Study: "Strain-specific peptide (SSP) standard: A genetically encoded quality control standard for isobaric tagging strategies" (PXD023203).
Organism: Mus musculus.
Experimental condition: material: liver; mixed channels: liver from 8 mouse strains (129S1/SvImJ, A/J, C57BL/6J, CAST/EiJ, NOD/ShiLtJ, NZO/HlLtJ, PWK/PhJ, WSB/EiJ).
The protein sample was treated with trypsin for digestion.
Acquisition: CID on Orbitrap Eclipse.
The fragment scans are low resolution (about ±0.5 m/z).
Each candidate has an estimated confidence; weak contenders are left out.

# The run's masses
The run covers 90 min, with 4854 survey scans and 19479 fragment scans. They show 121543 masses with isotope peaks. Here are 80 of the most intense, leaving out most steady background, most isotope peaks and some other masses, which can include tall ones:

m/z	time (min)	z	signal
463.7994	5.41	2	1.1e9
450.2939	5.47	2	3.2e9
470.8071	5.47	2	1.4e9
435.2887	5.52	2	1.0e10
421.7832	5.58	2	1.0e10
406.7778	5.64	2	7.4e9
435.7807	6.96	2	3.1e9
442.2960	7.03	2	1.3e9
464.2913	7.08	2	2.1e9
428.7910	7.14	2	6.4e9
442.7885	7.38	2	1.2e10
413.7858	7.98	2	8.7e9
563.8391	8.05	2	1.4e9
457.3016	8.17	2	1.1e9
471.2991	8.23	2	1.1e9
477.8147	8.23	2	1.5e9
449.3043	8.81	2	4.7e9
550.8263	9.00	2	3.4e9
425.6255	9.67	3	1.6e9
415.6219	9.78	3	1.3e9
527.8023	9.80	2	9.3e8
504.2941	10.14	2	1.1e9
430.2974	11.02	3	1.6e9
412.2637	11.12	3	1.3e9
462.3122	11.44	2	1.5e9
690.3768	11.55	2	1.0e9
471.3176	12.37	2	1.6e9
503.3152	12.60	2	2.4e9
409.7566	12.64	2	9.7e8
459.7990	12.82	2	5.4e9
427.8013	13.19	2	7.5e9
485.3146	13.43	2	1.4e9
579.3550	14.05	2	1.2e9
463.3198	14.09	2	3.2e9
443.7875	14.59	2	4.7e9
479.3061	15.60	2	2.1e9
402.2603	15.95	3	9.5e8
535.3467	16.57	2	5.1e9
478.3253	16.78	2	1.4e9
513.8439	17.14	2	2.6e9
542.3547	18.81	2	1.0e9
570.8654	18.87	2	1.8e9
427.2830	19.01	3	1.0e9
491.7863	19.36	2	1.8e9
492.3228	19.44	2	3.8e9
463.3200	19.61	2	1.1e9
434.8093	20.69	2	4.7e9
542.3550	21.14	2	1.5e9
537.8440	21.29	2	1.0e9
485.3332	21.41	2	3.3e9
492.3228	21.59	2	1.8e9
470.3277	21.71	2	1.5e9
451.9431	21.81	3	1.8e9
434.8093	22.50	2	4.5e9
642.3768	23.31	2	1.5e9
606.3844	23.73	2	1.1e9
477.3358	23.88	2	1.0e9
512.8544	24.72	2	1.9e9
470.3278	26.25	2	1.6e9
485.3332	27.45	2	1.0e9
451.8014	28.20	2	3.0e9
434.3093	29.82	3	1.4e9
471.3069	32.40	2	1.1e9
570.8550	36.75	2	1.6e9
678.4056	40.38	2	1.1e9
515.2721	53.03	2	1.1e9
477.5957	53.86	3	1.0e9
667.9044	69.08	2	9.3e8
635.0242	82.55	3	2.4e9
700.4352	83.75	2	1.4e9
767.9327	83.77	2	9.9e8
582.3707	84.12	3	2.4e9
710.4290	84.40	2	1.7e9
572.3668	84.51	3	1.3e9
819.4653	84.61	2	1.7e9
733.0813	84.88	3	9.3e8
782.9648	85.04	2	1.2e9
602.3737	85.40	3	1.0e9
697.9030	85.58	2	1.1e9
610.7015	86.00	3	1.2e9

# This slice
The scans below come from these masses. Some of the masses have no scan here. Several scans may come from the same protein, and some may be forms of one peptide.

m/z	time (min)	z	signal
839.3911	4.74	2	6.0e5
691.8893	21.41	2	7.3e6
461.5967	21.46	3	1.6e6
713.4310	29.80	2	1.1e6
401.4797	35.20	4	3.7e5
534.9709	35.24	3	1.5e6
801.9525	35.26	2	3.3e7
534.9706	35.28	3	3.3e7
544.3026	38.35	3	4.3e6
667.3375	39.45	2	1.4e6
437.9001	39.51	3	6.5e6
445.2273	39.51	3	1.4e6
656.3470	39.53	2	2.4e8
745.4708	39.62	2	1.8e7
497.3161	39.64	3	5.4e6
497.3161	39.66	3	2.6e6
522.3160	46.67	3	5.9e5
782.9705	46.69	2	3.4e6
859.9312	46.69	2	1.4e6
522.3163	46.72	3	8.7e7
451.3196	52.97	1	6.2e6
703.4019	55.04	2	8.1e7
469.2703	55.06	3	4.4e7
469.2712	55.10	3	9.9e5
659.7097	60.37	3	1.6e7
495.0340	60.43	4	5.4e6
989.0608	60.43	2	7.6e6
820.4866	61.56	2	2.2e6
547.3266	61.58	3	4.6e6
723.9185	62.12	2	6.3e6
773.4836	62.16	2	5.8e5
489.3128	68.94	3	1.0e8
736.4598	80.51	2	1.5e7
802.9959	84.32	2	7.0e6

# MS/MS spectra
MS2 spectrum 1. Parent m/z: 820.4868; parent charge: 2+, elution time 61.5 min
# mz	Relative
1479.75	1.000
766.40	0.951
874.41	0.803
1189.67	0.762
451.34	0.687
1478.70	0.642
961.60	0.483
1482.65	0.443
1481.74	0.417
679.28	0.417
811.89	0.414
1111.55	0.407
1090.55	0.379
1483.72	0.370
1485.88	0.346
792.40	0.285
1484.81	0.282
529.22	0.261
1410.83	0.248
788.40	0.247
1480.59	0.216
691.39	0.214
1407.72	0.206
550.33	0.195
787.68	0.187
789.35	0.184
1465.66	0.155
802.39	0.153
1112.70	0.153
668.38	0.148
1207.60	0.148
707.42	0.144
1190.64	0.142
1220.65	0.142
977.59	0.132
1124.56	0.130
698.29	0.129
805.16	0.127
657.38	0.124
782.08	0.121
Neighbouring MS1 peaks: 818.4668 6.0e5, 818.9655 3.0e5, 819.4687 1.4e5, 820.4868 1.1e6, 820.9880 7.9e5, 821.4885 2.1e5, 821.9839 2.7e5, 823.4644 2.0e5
Peak labels: 451.34 = y1, 550.33 = y2, 874.41 = y5, 961.60 = y6, 1124.56 = y7, 679.28 = b3, 766.40 = b4, 977.59 = b6, 1090.55 = b7, 1189.67 = b8, 1220.65 = y8-H2O, 811.89 = prec-H2O++, 1190.64 = b8 iso1
Proposed peptide: (+304.21)-PNYSPNIVK(+304.21), 99%

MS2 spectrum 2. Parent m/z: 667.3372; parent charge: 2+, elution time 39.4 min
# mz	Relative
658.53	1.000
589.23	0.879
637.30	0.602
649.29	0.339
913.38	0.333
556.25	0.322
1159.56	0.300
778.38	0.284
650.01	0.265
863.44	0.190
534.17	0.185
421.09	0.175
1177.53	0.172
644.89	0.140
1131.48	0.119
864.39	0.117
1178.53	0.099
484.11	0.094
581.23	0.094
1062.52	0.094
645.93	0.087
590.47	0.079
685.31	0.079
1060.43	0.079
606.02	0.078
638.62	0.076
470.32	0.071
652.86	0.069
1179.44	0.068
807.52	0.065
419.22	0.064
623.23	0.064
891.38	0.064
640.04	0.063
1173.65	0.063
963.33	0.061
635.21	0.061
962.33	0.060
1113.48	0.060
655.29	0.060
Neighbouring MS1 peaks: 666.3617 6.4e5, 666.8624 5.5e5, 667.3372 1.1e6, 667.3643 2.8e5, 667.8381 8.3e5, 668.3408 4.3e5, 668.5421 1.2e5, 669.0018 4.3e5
Peak labels: 421.09 = y3, 649.29 = y5, 778.38 = y6, 419.22 = b1, 556.25 = b2, 685.31 = b3, 913.38 = b5, 1060.43 = b6, 1159.56 = b7, 1131.48 = a7, 658.53 = prec-H2O++
Proposed peptide: (+304.21)-NDEVEFVR plus a sodium ion in place of a proton (+21.982 Da), site not determined, 90%

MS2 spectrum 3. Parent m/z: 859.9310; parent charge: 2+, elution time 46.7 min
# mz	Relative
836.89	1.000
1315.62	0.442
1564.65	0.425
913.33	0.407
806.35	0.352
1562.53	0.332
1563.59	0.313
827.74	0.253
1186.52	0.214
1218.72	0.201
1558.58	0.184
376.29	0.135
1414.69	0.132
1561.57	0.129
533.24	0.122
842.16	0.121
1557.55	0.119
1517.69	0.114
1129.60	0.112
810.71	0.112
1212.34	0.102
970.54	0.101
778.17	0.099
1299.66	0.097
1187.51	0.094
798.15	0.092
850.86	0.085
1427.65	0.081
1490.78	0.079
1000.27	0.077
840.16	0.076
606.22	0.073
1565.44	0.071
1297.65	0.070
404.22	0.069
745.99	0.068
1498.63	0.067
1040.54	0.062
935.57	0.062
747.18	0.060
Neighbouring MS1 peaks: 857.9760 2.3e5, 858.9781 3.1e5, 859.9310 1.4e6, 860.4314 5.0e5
Peak labels: 913.33 = y7, 1129.60 = y9, 1186.52 = y10, 1315.62 = y11, 404.22 = b1, 533.24 = b2, 806.35 = b5, 1218.72 = b9, 1297.65 = y11-H2O, 1000.27 = b7-H2O, 376.29 = a1, 850.86 = prec-H2O++, 1187.51 = y10 iso1
Proposed peptide: (+304.21)-VEGSEPS(+27.99)VTYYR, 25% or (+304.21)-VEGSEPSVT(+27.99)YYR, 10%
These differ only in where the modification sits.

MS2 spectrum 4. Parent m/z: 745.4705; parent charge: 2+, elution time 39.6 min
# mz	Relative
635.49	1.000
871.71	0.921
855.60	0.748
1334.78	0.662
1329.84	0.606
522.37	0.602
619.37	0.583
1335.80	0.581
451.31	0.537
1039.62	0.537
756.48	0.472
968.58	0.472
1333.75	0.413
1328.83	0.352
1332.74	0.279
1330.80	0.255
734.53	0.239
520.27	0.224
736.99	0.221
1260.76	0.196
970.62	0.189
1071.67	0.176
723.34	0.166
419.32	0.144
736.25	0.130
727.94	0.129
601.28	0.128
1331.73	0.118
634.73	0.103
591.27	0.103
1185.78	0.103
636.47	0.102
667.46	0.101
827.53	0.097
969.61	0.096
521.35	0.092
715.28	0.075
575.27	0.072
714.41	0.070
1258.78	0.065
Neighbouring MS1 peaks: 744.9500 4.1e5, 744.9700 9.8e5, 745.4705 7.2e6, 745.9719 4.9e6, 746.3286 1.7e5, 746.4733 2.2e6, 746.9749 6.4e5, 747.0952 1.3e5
Peak labels: 451.31 = y1, 522.37 = y2, 635.49 = y3, 734.53 = y4, 871.71 = y5, 970.62 = y6, 1071.67 = y7, 419.32 = b1, 520.27 = b2, 619.37 = b3, 756.48 = b4, 855.60 = b5, 968.58 = b6, 1039.62 = b7, 601.28 = b3-H2O, 591.27 = a3, 827.53 = a5, 736.25 = prec-H2O++, 521.35 = b2 iso1, 636.47 = y3 iso1, 969.61 = b6 iso1
Proposed peptide: (+304.21)-NTVHVLAK(+304.21), 99%

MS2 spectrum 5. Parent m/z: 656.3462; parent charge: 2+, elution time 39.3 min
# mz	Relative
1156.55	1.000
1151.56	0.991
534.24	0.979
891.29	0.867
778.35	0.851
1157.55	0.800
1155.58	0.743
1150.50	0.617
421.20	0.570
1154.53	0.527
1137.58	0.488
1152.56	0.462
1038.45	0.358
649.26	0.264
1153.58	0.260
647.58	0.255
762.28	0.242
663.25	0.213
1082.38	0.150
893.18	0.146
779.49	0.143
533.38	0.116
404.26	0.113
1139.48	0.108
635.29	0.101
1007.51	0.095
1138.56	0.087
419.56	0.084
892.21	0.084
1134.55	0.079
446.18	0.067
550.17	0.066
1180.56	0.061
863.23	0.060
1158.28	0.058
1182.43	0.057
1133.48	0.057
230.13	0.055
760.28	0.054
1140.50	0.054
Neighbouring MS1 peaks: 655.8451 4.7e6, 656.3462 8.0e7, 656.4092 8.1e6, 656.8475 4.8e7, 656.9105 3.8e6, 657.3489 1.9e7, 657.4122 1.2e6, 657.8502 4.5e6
Compared with scan 2, the neutral mass is about 21.98 Da lighter. Recurring here: that scan's y3, y5 and y6. Shifted by that mass: scan 2's b2 to 534.24, b3 to 663.25, b5 to 891.29, b6 to 1038.45, b7 to 1137.58.
Peak labels: 421.20 = y3, 550.17 = y4, 649.26 = y5, 778.35 = y6, 893.18 = y7, 534.24 = b2, 663.25 = b3, 762.28 = b4, 891.29 = b5, 1038.45 = b6, 1137.58 = b7, 404.26 = y3-NH3, 760.28 = y6-H2O, 635.29 = a3, 647.58 = prec-H2O++, 779.49 = y6 iso1, 892.21 = b5 iso1, 1138.56 = b7 iso1
Proposed peptide: (+304.21)-NDEVEFVR, 99%

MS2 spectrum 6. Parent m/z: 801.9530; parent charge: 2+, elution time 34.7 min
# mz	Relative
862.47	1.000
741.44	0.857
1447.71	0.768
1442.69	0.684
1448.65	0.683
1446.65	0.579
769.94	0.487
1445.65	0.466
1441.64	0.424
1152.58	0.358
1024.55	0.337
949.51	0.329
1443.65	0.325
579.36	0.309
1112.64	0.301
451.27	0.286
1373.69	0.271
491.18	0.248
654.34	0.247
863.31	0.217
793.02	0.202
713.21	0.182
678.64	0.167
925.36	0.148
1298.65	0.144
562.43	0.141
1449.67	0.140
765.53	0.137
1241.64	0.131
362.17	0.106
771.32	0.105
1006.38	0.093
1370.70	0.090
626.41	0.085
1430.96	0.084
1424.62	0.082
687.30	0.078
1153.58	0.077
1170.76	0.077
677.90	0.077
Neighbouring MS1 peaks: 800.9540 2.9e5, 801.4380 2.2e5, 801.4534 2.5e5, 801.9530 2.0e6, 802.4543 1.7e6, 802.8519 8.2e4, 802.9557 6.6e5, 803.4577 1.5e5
Peak labels: 451.27 = y1, 579.36 = y2, 765.53 = y4, 862.47 = y5, 949.51 = y6, 1112.64 = y7, 1241.64 = y8, 362.17 = b1, 491.18 = b2, 654.34 = b3, 741.44 = b4, 925.36 = b6, 1024.55 = b7, 1152.58 = b8, 562.43 = y2-NH3, 626.41 = a3, 793.02 = prec-H2O++, 863.31 = y5 iso1, 1153.58 = b8 iso1
Proposed peptide: (+304.21)-GEYSPSVQK(+304.21), 99%

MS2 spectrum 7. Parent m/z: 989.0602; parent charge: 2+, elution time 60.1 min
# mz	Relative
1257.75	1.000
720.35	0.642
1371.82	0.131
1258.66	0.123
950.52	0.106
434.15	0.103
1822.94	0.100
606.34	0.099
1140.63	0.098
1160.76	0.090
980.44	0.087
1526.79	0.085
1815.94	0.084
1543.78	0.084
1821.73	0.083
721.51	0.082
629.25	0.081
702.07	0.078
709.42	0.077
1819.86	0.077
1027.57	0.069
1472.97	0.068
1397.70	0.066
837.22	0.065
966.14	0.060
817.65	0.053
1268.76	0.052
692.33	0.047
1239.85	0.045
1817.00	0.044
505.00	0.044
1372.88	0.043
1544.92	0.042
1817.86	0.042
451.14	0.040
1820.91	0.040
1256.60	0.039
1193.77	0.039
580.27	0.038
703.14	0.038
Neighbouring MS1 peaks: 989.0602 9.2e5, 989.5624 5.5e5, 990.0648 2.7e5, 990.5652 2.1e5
Peak labels: 580.27 = y2, 709.42 = y3, 950.52 = y5, 1160.76 = y7, 1257.75 = y8, 629.25 = y8++, 1371.82 = y9, 1472.97 = y10, 1543.78 = y11, 434.15 = b1, 606.34 = b3, 720.35 = b4, 1027.57 = b7, 1140.63 = b8, 1268.76 = b9, 1397.70 = b10, 1526.79 = b11, 1239.85 = y8-H2O, 721.51 = b4 iso1, 1258.66 = y8 iso1, 1372.88 = y9 iso1, 1544.92 = y11 iso1
Proposed peptide: (+304.21)-EATNPPIIQEEK(+304.21), 99%

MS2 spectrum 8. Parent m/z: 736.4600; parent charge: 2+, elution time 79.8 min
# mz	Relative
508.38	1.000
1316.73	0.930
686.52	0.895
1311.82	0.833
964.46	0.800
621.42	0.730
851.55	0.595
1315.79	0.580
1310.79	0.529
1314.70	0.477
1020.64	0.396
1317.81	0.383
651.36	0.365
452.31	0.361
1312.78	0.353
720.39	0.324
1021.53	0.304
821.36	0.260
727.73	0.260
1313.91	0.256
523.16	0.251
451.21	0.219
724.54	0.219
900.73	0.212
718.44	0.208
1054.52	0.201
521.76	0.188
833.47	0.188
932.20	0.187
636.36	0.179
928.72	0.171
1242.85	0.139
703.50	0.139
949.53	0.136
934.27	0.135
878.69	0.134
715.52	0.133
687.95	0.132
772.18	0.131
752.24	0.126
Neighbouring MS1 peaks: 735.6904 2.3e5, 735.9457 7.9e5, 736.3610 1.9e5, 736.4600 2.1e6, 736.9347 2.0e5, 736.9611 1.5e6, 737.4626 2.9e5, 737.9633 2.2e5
Peak labels: 451.21 = y1, 508.38 = y2, 621.42 = y3, 720.39 = y4, 821.36 = y5, 949.53 = y6, 1020.64 = y7, 452.31 = b1, 523.16 = b2, 651.36 = b3, 752.24 = b4, 851.55 = b5, 964.46 = b6, 703.50 = y4-NH3, 833.47 = b5-H2O, 727.73 = prec-H2O++
Proposed peptide: (+304.21)-FAQTVIGK(+304.21), 99%

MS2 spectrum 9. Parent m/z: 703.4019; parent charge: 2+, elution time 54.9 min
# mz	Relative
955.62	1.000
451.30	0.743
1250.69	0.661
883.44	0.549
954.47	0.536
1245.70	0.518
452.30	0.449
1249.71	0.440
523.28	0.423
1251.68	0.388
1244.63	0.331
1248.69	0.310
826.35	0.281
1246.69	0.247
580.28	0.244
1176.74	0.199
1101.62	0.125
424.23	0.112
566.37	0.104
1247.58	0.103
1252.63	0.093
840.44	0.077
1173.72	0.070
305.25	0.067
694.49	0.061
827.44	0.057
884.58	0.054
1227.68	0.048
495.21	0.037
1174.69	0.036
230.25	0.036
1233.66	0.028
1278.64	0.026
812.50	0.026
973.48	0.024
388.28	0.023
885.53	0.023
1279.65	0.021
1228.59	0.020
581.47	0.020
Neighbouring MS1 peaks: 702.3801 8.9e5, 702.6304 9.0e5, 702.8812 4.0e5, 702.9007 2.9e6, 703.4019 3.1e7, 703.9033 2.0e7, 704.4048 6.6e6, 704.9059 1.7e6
Peak labels: 451.30 = y1, 566.37 = y2, 826.35 = y4, 883.44 = y5, 954.47 = y6, 523.28 = b2, 580.28 = b3, 840.44 = b5, 955.62 = b6, 424.23 = a1, 495.21 = a2, 812.50 = a5, 694.49 = prec-H2O++, 581.47 = b3 iso1, 827.44 = y4 iso1, 884.58 = y5 iso1
Proposed peptide: (+304.21)-FAGPYDK(+304.21), 98%

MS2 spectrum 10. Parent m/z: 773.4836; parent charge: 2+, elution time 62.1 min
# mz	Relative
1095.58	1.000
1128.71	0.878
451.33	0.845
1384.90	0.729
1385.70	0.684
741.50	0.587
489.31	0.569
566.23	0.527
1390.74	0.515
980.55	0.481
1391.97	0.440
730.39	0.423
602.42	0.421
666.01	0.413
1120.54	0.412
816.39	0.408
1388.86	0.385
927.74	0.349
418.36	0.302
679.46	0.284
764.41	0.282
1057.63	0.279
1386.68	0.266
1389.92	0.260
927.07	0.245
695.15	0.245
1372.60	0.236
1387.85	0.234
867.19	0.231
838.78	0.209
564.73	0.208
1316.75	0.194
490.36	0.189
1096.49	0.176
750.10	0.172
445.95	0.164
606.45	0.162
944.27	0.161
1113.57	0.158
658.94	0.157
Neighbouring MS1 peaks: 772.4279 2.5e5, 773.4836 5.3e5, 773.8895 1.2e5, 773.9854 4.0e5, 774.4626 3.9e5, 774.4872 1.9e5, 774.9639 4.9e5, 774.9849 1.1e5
Peak labels: 451.33 = y1, 566.23 = y2, 679.46 = y3, 816.39 = y4, 944.27 = y5, 1057.63 = y6, 1128.71 = y7, 564.73 = y7++, 418.36 = b1, 489.31 = b2, 602.42 = b3, 730.39 = b4, 980.55 = b6, 1095.58 = b7, 764.41 = prec-H2O++, 490.36 = b2 iso1, 1096.49 = b7 iso1
Proposed peptide: (+304.21)-IAIQHLDK(+304.21), 99%

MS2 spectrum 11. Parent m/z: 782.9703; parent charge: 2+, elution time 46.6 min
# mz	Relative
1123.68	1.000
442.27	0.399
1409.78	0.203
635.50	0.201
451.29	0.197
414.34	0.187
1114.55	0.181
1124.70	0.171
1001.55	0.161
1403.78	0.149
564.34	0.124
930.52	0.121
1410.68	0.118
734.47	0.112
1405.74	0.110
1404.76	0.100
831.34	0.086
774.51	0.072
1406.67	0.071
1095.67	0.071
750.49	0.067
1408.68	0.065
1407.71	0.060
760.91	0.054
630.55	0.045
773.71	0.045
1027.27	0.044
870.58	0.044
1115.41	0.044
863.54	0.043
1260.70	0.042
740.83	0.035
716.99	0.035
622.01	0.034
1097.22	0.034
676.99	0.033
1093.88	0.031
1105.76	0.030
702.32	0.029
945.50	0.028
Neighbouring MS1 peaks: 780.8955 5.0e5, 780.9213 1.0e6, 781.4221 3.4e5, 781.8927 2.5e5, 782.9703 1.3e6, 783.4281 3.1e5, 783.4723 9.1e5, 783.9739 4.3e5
Peak labels: 451.29 = y1, 564.34 = y2, 635.50 = y3, 734.47 = y4, 863.54 = y5, 1123.68 = y7, 442.27 = b1, 702.32 = b3, 831.34 = b4, 930.52 = b5, 1001.55 = b6, 1114.55 = b7, 1105.76 = y7-H2O, 414.34 = a1, 1115.41 = b7 iso1, 1124.70 = y7 iso1
Proposed peptide: (+304.21)-HPYEVAIK(+304.21), 99%

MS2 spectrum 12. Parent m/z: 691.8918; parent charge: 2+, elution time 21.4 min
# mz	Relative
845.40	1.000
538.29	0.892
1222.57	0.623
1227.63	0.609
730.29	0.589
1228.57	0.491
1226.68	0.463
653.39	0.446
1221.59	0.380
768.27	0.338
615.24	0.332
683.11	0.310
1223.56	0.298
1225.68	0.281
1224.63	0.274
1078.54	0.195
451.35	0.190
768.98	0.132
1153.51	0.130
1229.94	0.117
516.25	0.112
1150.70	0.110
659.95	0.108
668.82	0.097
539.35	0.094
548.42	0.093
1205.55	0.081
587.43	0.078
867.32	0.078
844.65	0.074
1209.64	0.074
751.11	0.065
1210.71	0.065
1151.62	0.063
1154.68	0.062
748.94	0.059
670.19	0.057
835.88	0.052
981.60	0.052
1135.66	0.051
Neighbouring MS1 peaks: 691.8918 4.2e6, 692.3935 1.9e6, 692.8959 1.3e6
Peak labels: 451.35 = y1, 538.29 = y2, 653.39 = y3, 768.27 = y4, 867.32 = y5, 981.60 = y6, 516.25 = b2, 615.24 = b3, 730.29 = b4, 845.40 = b5, 587.43 = a3, 683.11 = prec-H2O++, 539.35 = y2 iso1
Proposed peptide: (+304.21)-PNVDDSK(+304.21), 99%

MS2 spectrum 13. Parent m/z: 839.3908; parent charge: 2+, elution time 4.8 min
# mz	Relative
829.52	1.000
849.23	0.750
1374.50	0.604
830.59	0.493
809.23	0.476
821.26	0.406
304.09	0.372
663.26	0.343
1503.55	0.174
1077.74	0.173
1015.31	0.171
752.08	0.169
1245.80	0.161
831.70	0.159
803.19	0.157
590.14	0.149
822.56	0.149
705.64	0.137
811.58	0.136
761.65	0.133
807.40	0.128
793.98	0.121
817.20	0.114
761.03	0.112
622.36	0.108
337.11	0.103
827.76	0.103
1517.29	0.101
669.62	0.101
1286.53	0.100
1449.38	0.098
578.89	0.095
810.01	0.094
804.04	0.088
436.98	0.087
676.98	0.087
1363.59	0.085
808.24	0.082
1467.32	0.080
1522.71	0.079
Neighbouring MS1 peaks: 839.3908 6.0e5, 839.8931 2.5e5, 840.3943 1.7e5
Peak labels: -
Proposed peptide: not identified

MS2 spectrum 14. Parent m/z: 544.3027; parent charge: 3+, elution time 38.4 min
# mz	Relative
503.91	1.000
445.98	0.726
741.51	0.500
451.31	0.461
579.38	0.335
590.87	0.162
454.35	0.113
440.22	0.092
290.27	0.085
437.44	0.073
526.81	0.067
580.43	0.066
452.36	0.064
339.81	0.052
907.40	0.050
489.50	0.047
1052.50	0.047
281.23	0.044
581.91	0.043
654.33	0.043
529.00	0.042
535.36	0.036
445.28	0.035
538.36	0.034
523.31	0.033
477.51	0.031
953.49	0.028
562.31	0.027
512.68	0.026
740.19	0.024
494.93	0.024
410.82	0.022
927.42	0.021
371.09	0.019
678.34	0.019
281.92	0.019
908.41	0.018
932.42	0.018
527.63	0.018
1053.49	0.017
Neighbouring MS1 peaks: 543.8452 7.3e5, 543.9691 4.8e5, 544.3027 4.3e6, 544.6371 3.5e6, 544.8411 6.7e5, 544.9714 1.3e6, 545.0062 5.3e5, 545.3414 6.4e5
Compared with scan 6, this peptide measures about 27.99 Da heavier. The peaks in common include scan 6's b3, b4, y1 and y2. Moved by the same mass: scan 6's b6 to 953.49, b7 to 1052.50.
Peak labels: 451.31 = y1, 579.38 = y2, 290.27 = y2++, 339.81 = y3++, 445.98 = y5++, 489.50 = y6++, 654.33 = b3, 741.51 = b4, 953.49 = b6, 1052.50 = b7, 526.81 = b7++, 590.87 = b8++, 410.82 = b5-H2O++, 581.91 = b8-H2O++, 452.36 = y1 iso1, 580.43 = y2 iso1, 1053.49 = b7 iso1
Proposed peptide: (+304.21)-GEYSPS(+27.99)VQK(+304.21), 90%

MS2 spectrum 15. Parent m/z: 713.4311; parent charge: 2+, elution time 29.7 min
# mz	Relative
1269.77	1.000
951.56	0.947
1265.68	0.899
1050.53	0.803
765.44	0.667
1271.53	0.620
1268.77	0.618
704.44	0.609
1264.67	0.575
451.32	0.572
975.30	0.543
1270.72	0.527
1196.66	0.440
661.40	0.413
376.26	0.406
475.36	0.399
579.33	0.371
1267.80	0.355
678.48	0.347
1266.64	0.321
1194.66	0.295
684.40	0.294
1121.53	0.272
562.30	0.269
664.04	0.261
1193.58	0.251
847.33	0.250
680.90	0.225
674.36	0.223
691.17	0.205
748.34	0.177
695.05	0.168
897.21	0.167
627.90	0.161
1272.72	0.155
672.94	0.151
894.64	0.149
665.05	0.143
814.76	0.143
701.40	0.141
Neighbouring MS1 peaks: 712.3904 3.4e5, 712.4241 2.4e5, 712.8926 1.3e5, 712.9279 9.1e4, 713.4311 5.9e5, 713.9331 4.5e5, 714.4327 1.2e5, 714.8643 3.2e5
Peak labels: 451.32 = y1, 579.33 = y2, 678.48 = y3, 765.44 = y4, 894.64 = y5, 951.56 = y6, 1050.53 = y7, 376.26 = b1, 475.36 = b2, 661.40 = b4, 748.34 = b5, 562.30 = y2-NH3, 704.44 = prec-H2O++
Proposed peptide: (+304.21)-AVGESVQK(+304.21), 99%

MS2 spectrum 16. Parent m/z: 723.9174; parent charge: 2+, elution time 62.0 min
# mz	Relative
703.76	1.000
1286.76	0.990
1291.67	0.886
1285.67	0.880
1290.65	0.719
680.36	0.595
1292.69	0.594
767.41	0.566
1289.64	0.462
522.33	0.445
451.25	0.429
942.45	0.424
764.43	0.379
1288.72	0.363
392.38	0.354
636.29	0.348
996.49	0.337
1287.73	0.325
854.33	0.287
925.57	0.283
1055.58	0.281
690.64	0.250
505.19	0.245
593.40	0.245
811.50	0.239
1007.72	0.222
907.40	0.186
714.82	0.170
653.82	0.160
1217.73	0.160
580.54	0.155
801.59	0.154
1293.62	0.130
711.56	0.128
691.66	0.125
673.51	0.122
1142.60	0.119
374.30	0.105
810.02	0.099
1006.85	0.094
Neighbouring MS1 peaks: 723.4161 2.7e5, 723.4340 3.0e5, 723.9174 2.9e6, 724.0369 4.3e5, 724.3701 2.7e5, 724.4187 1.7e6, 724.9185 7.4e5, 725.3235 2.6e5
Peak labels: 451.25 = y1, 522.33 = y2, 593.40 = y3, 680.36 = y4, 811.50 = y5, 942.45 = y6, 1055.58 = y7, 392.38 = b1, 505.19 = b2, 636.29 = b3, 767.41 = b4, 854.33 = b5, 925.57 = b6, 996.49 = b7, 907.40 = b6-H2O, 714.82 = prec-H2O++
Proposed peptide: (+304.21)-SIMMSAAK(+304.21), 99%

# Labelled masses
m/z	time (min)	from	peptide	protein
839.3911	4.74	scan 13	unknown	-
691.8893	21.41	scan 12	(+304.21)-PNVDDSK(+304.21)	Prdx2
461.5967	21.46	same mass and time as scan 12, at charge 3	(+304.21)-PNVDDSK(+304.21)	Prdx2
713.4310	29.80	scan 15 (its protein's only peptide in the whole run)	(+304.21)-AVGESVQK(+304.21)	Gale (rests on one peptide)
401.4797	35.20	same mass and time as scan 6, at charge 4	(+304.21)-GEYSPSVQK(+304.21)	Uox
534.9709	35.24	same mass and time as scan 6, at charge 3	(+304.21)-GEYSPSVQK(+304.21)	Uox
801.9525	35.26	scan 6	(+304.21)-GEYSPSVQK(+304.21)	Uox
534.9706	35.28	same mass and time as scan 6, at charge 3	(+304.21)-GEYSPSVQK(+304.21)	Uox
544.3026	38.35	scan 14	(+304.21)-GEYSPS(+27.99)VQK(+304.21)	Uox
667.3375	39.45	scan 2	(+304.21)-NDEVEFVR, carrying a sodium ion in place of a proton (+21.982 Da) at an undetermined site	Uox
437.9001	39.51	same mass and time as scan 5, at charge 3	(+304.21)-NDEVEFVR	Uox
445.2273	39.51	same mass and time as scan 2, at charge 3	(+304.21)-NDEVEFVR with a sodium ion in place of a proton (+21.982 Da) (unlocalised)	Uox
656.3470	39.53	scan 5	(+304.21)-NDEVEFVR	Uox
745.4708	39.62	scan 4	(+304.21)-NTVHVLAK(+304.21)	Uox
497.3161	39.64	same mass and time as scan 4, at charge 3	(+304.21)-NTVHVLAK(+304.21)	Uox
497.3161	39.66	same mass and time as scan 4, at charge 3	(+304.21)-NTVHVLAK(+304.21)	Uox
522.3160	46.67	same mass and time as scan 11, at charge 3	(+304.21)-HPYEVAIK(+304.21)	Ehhadh
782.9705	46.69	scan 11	(+304.21)-HPYEVAIK(+304.21)	Ehhadh
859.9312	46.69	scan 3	(+304.21)-VEGSEPS(+27.99)VTYYR (only a guess)	Cyb5b, if the peptide is right
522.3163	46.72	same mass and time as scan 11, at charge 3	(+304.21)-HPYEVAIK(+304.21)	Ehhadh
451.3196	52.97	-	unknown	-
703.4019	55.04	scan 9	(+304.21)-FAGPYDK(+304.21)	Uox
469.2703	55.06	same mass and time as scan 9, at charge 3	(+304.21)-FAGPYDK(+304.21)	Uox
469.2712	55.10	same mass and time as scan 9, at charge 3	(+304.21)-FAGPYDK(+304.21)	Uox
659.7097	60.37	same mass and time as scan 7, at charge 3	(+304.21)-EATNPPIIQEEK(+304.21)	Pdia3
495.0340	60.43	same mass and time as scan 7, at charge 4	(+304.21)-EATNPPIIQEEK(+304.21)	Pdia3
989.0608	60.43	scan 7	(+304.21)-EATNPPIIQEEK(+304.21)	Pdia3
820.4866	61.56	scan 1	(+304.21)-PNYSPNIVK(+304.21)	Upb1
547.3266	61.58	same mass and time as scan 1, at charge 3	(+304.21)-PNYSPNIVK(+304.21)	Upb1
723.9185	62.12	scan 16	(+304.21)-SIMMSAAK(+304.21)	Otc
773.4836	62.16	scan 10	(+304.21)-IAIQHLDK(+304.21)	Cct5
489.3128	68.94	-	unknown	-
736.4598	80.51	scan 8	(+304.21)-FAQTVIGK(+304.21)	Ehhadh
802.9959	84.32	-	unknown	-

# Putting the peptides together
- Scans 2, 4, 5, 6, 9 and 14: 4 peptides of Uricase (Uox, P25688). These scans cover residues 11-18, 73-80 and 221-236 of its 303 residues.
- Scans 8 and 11: 2 peptides of Peroxisomal bifunctional enzyme (Ehhadh, Q9DBM2). These scans cover residues 182-189 and 241-248 of its 718 residues.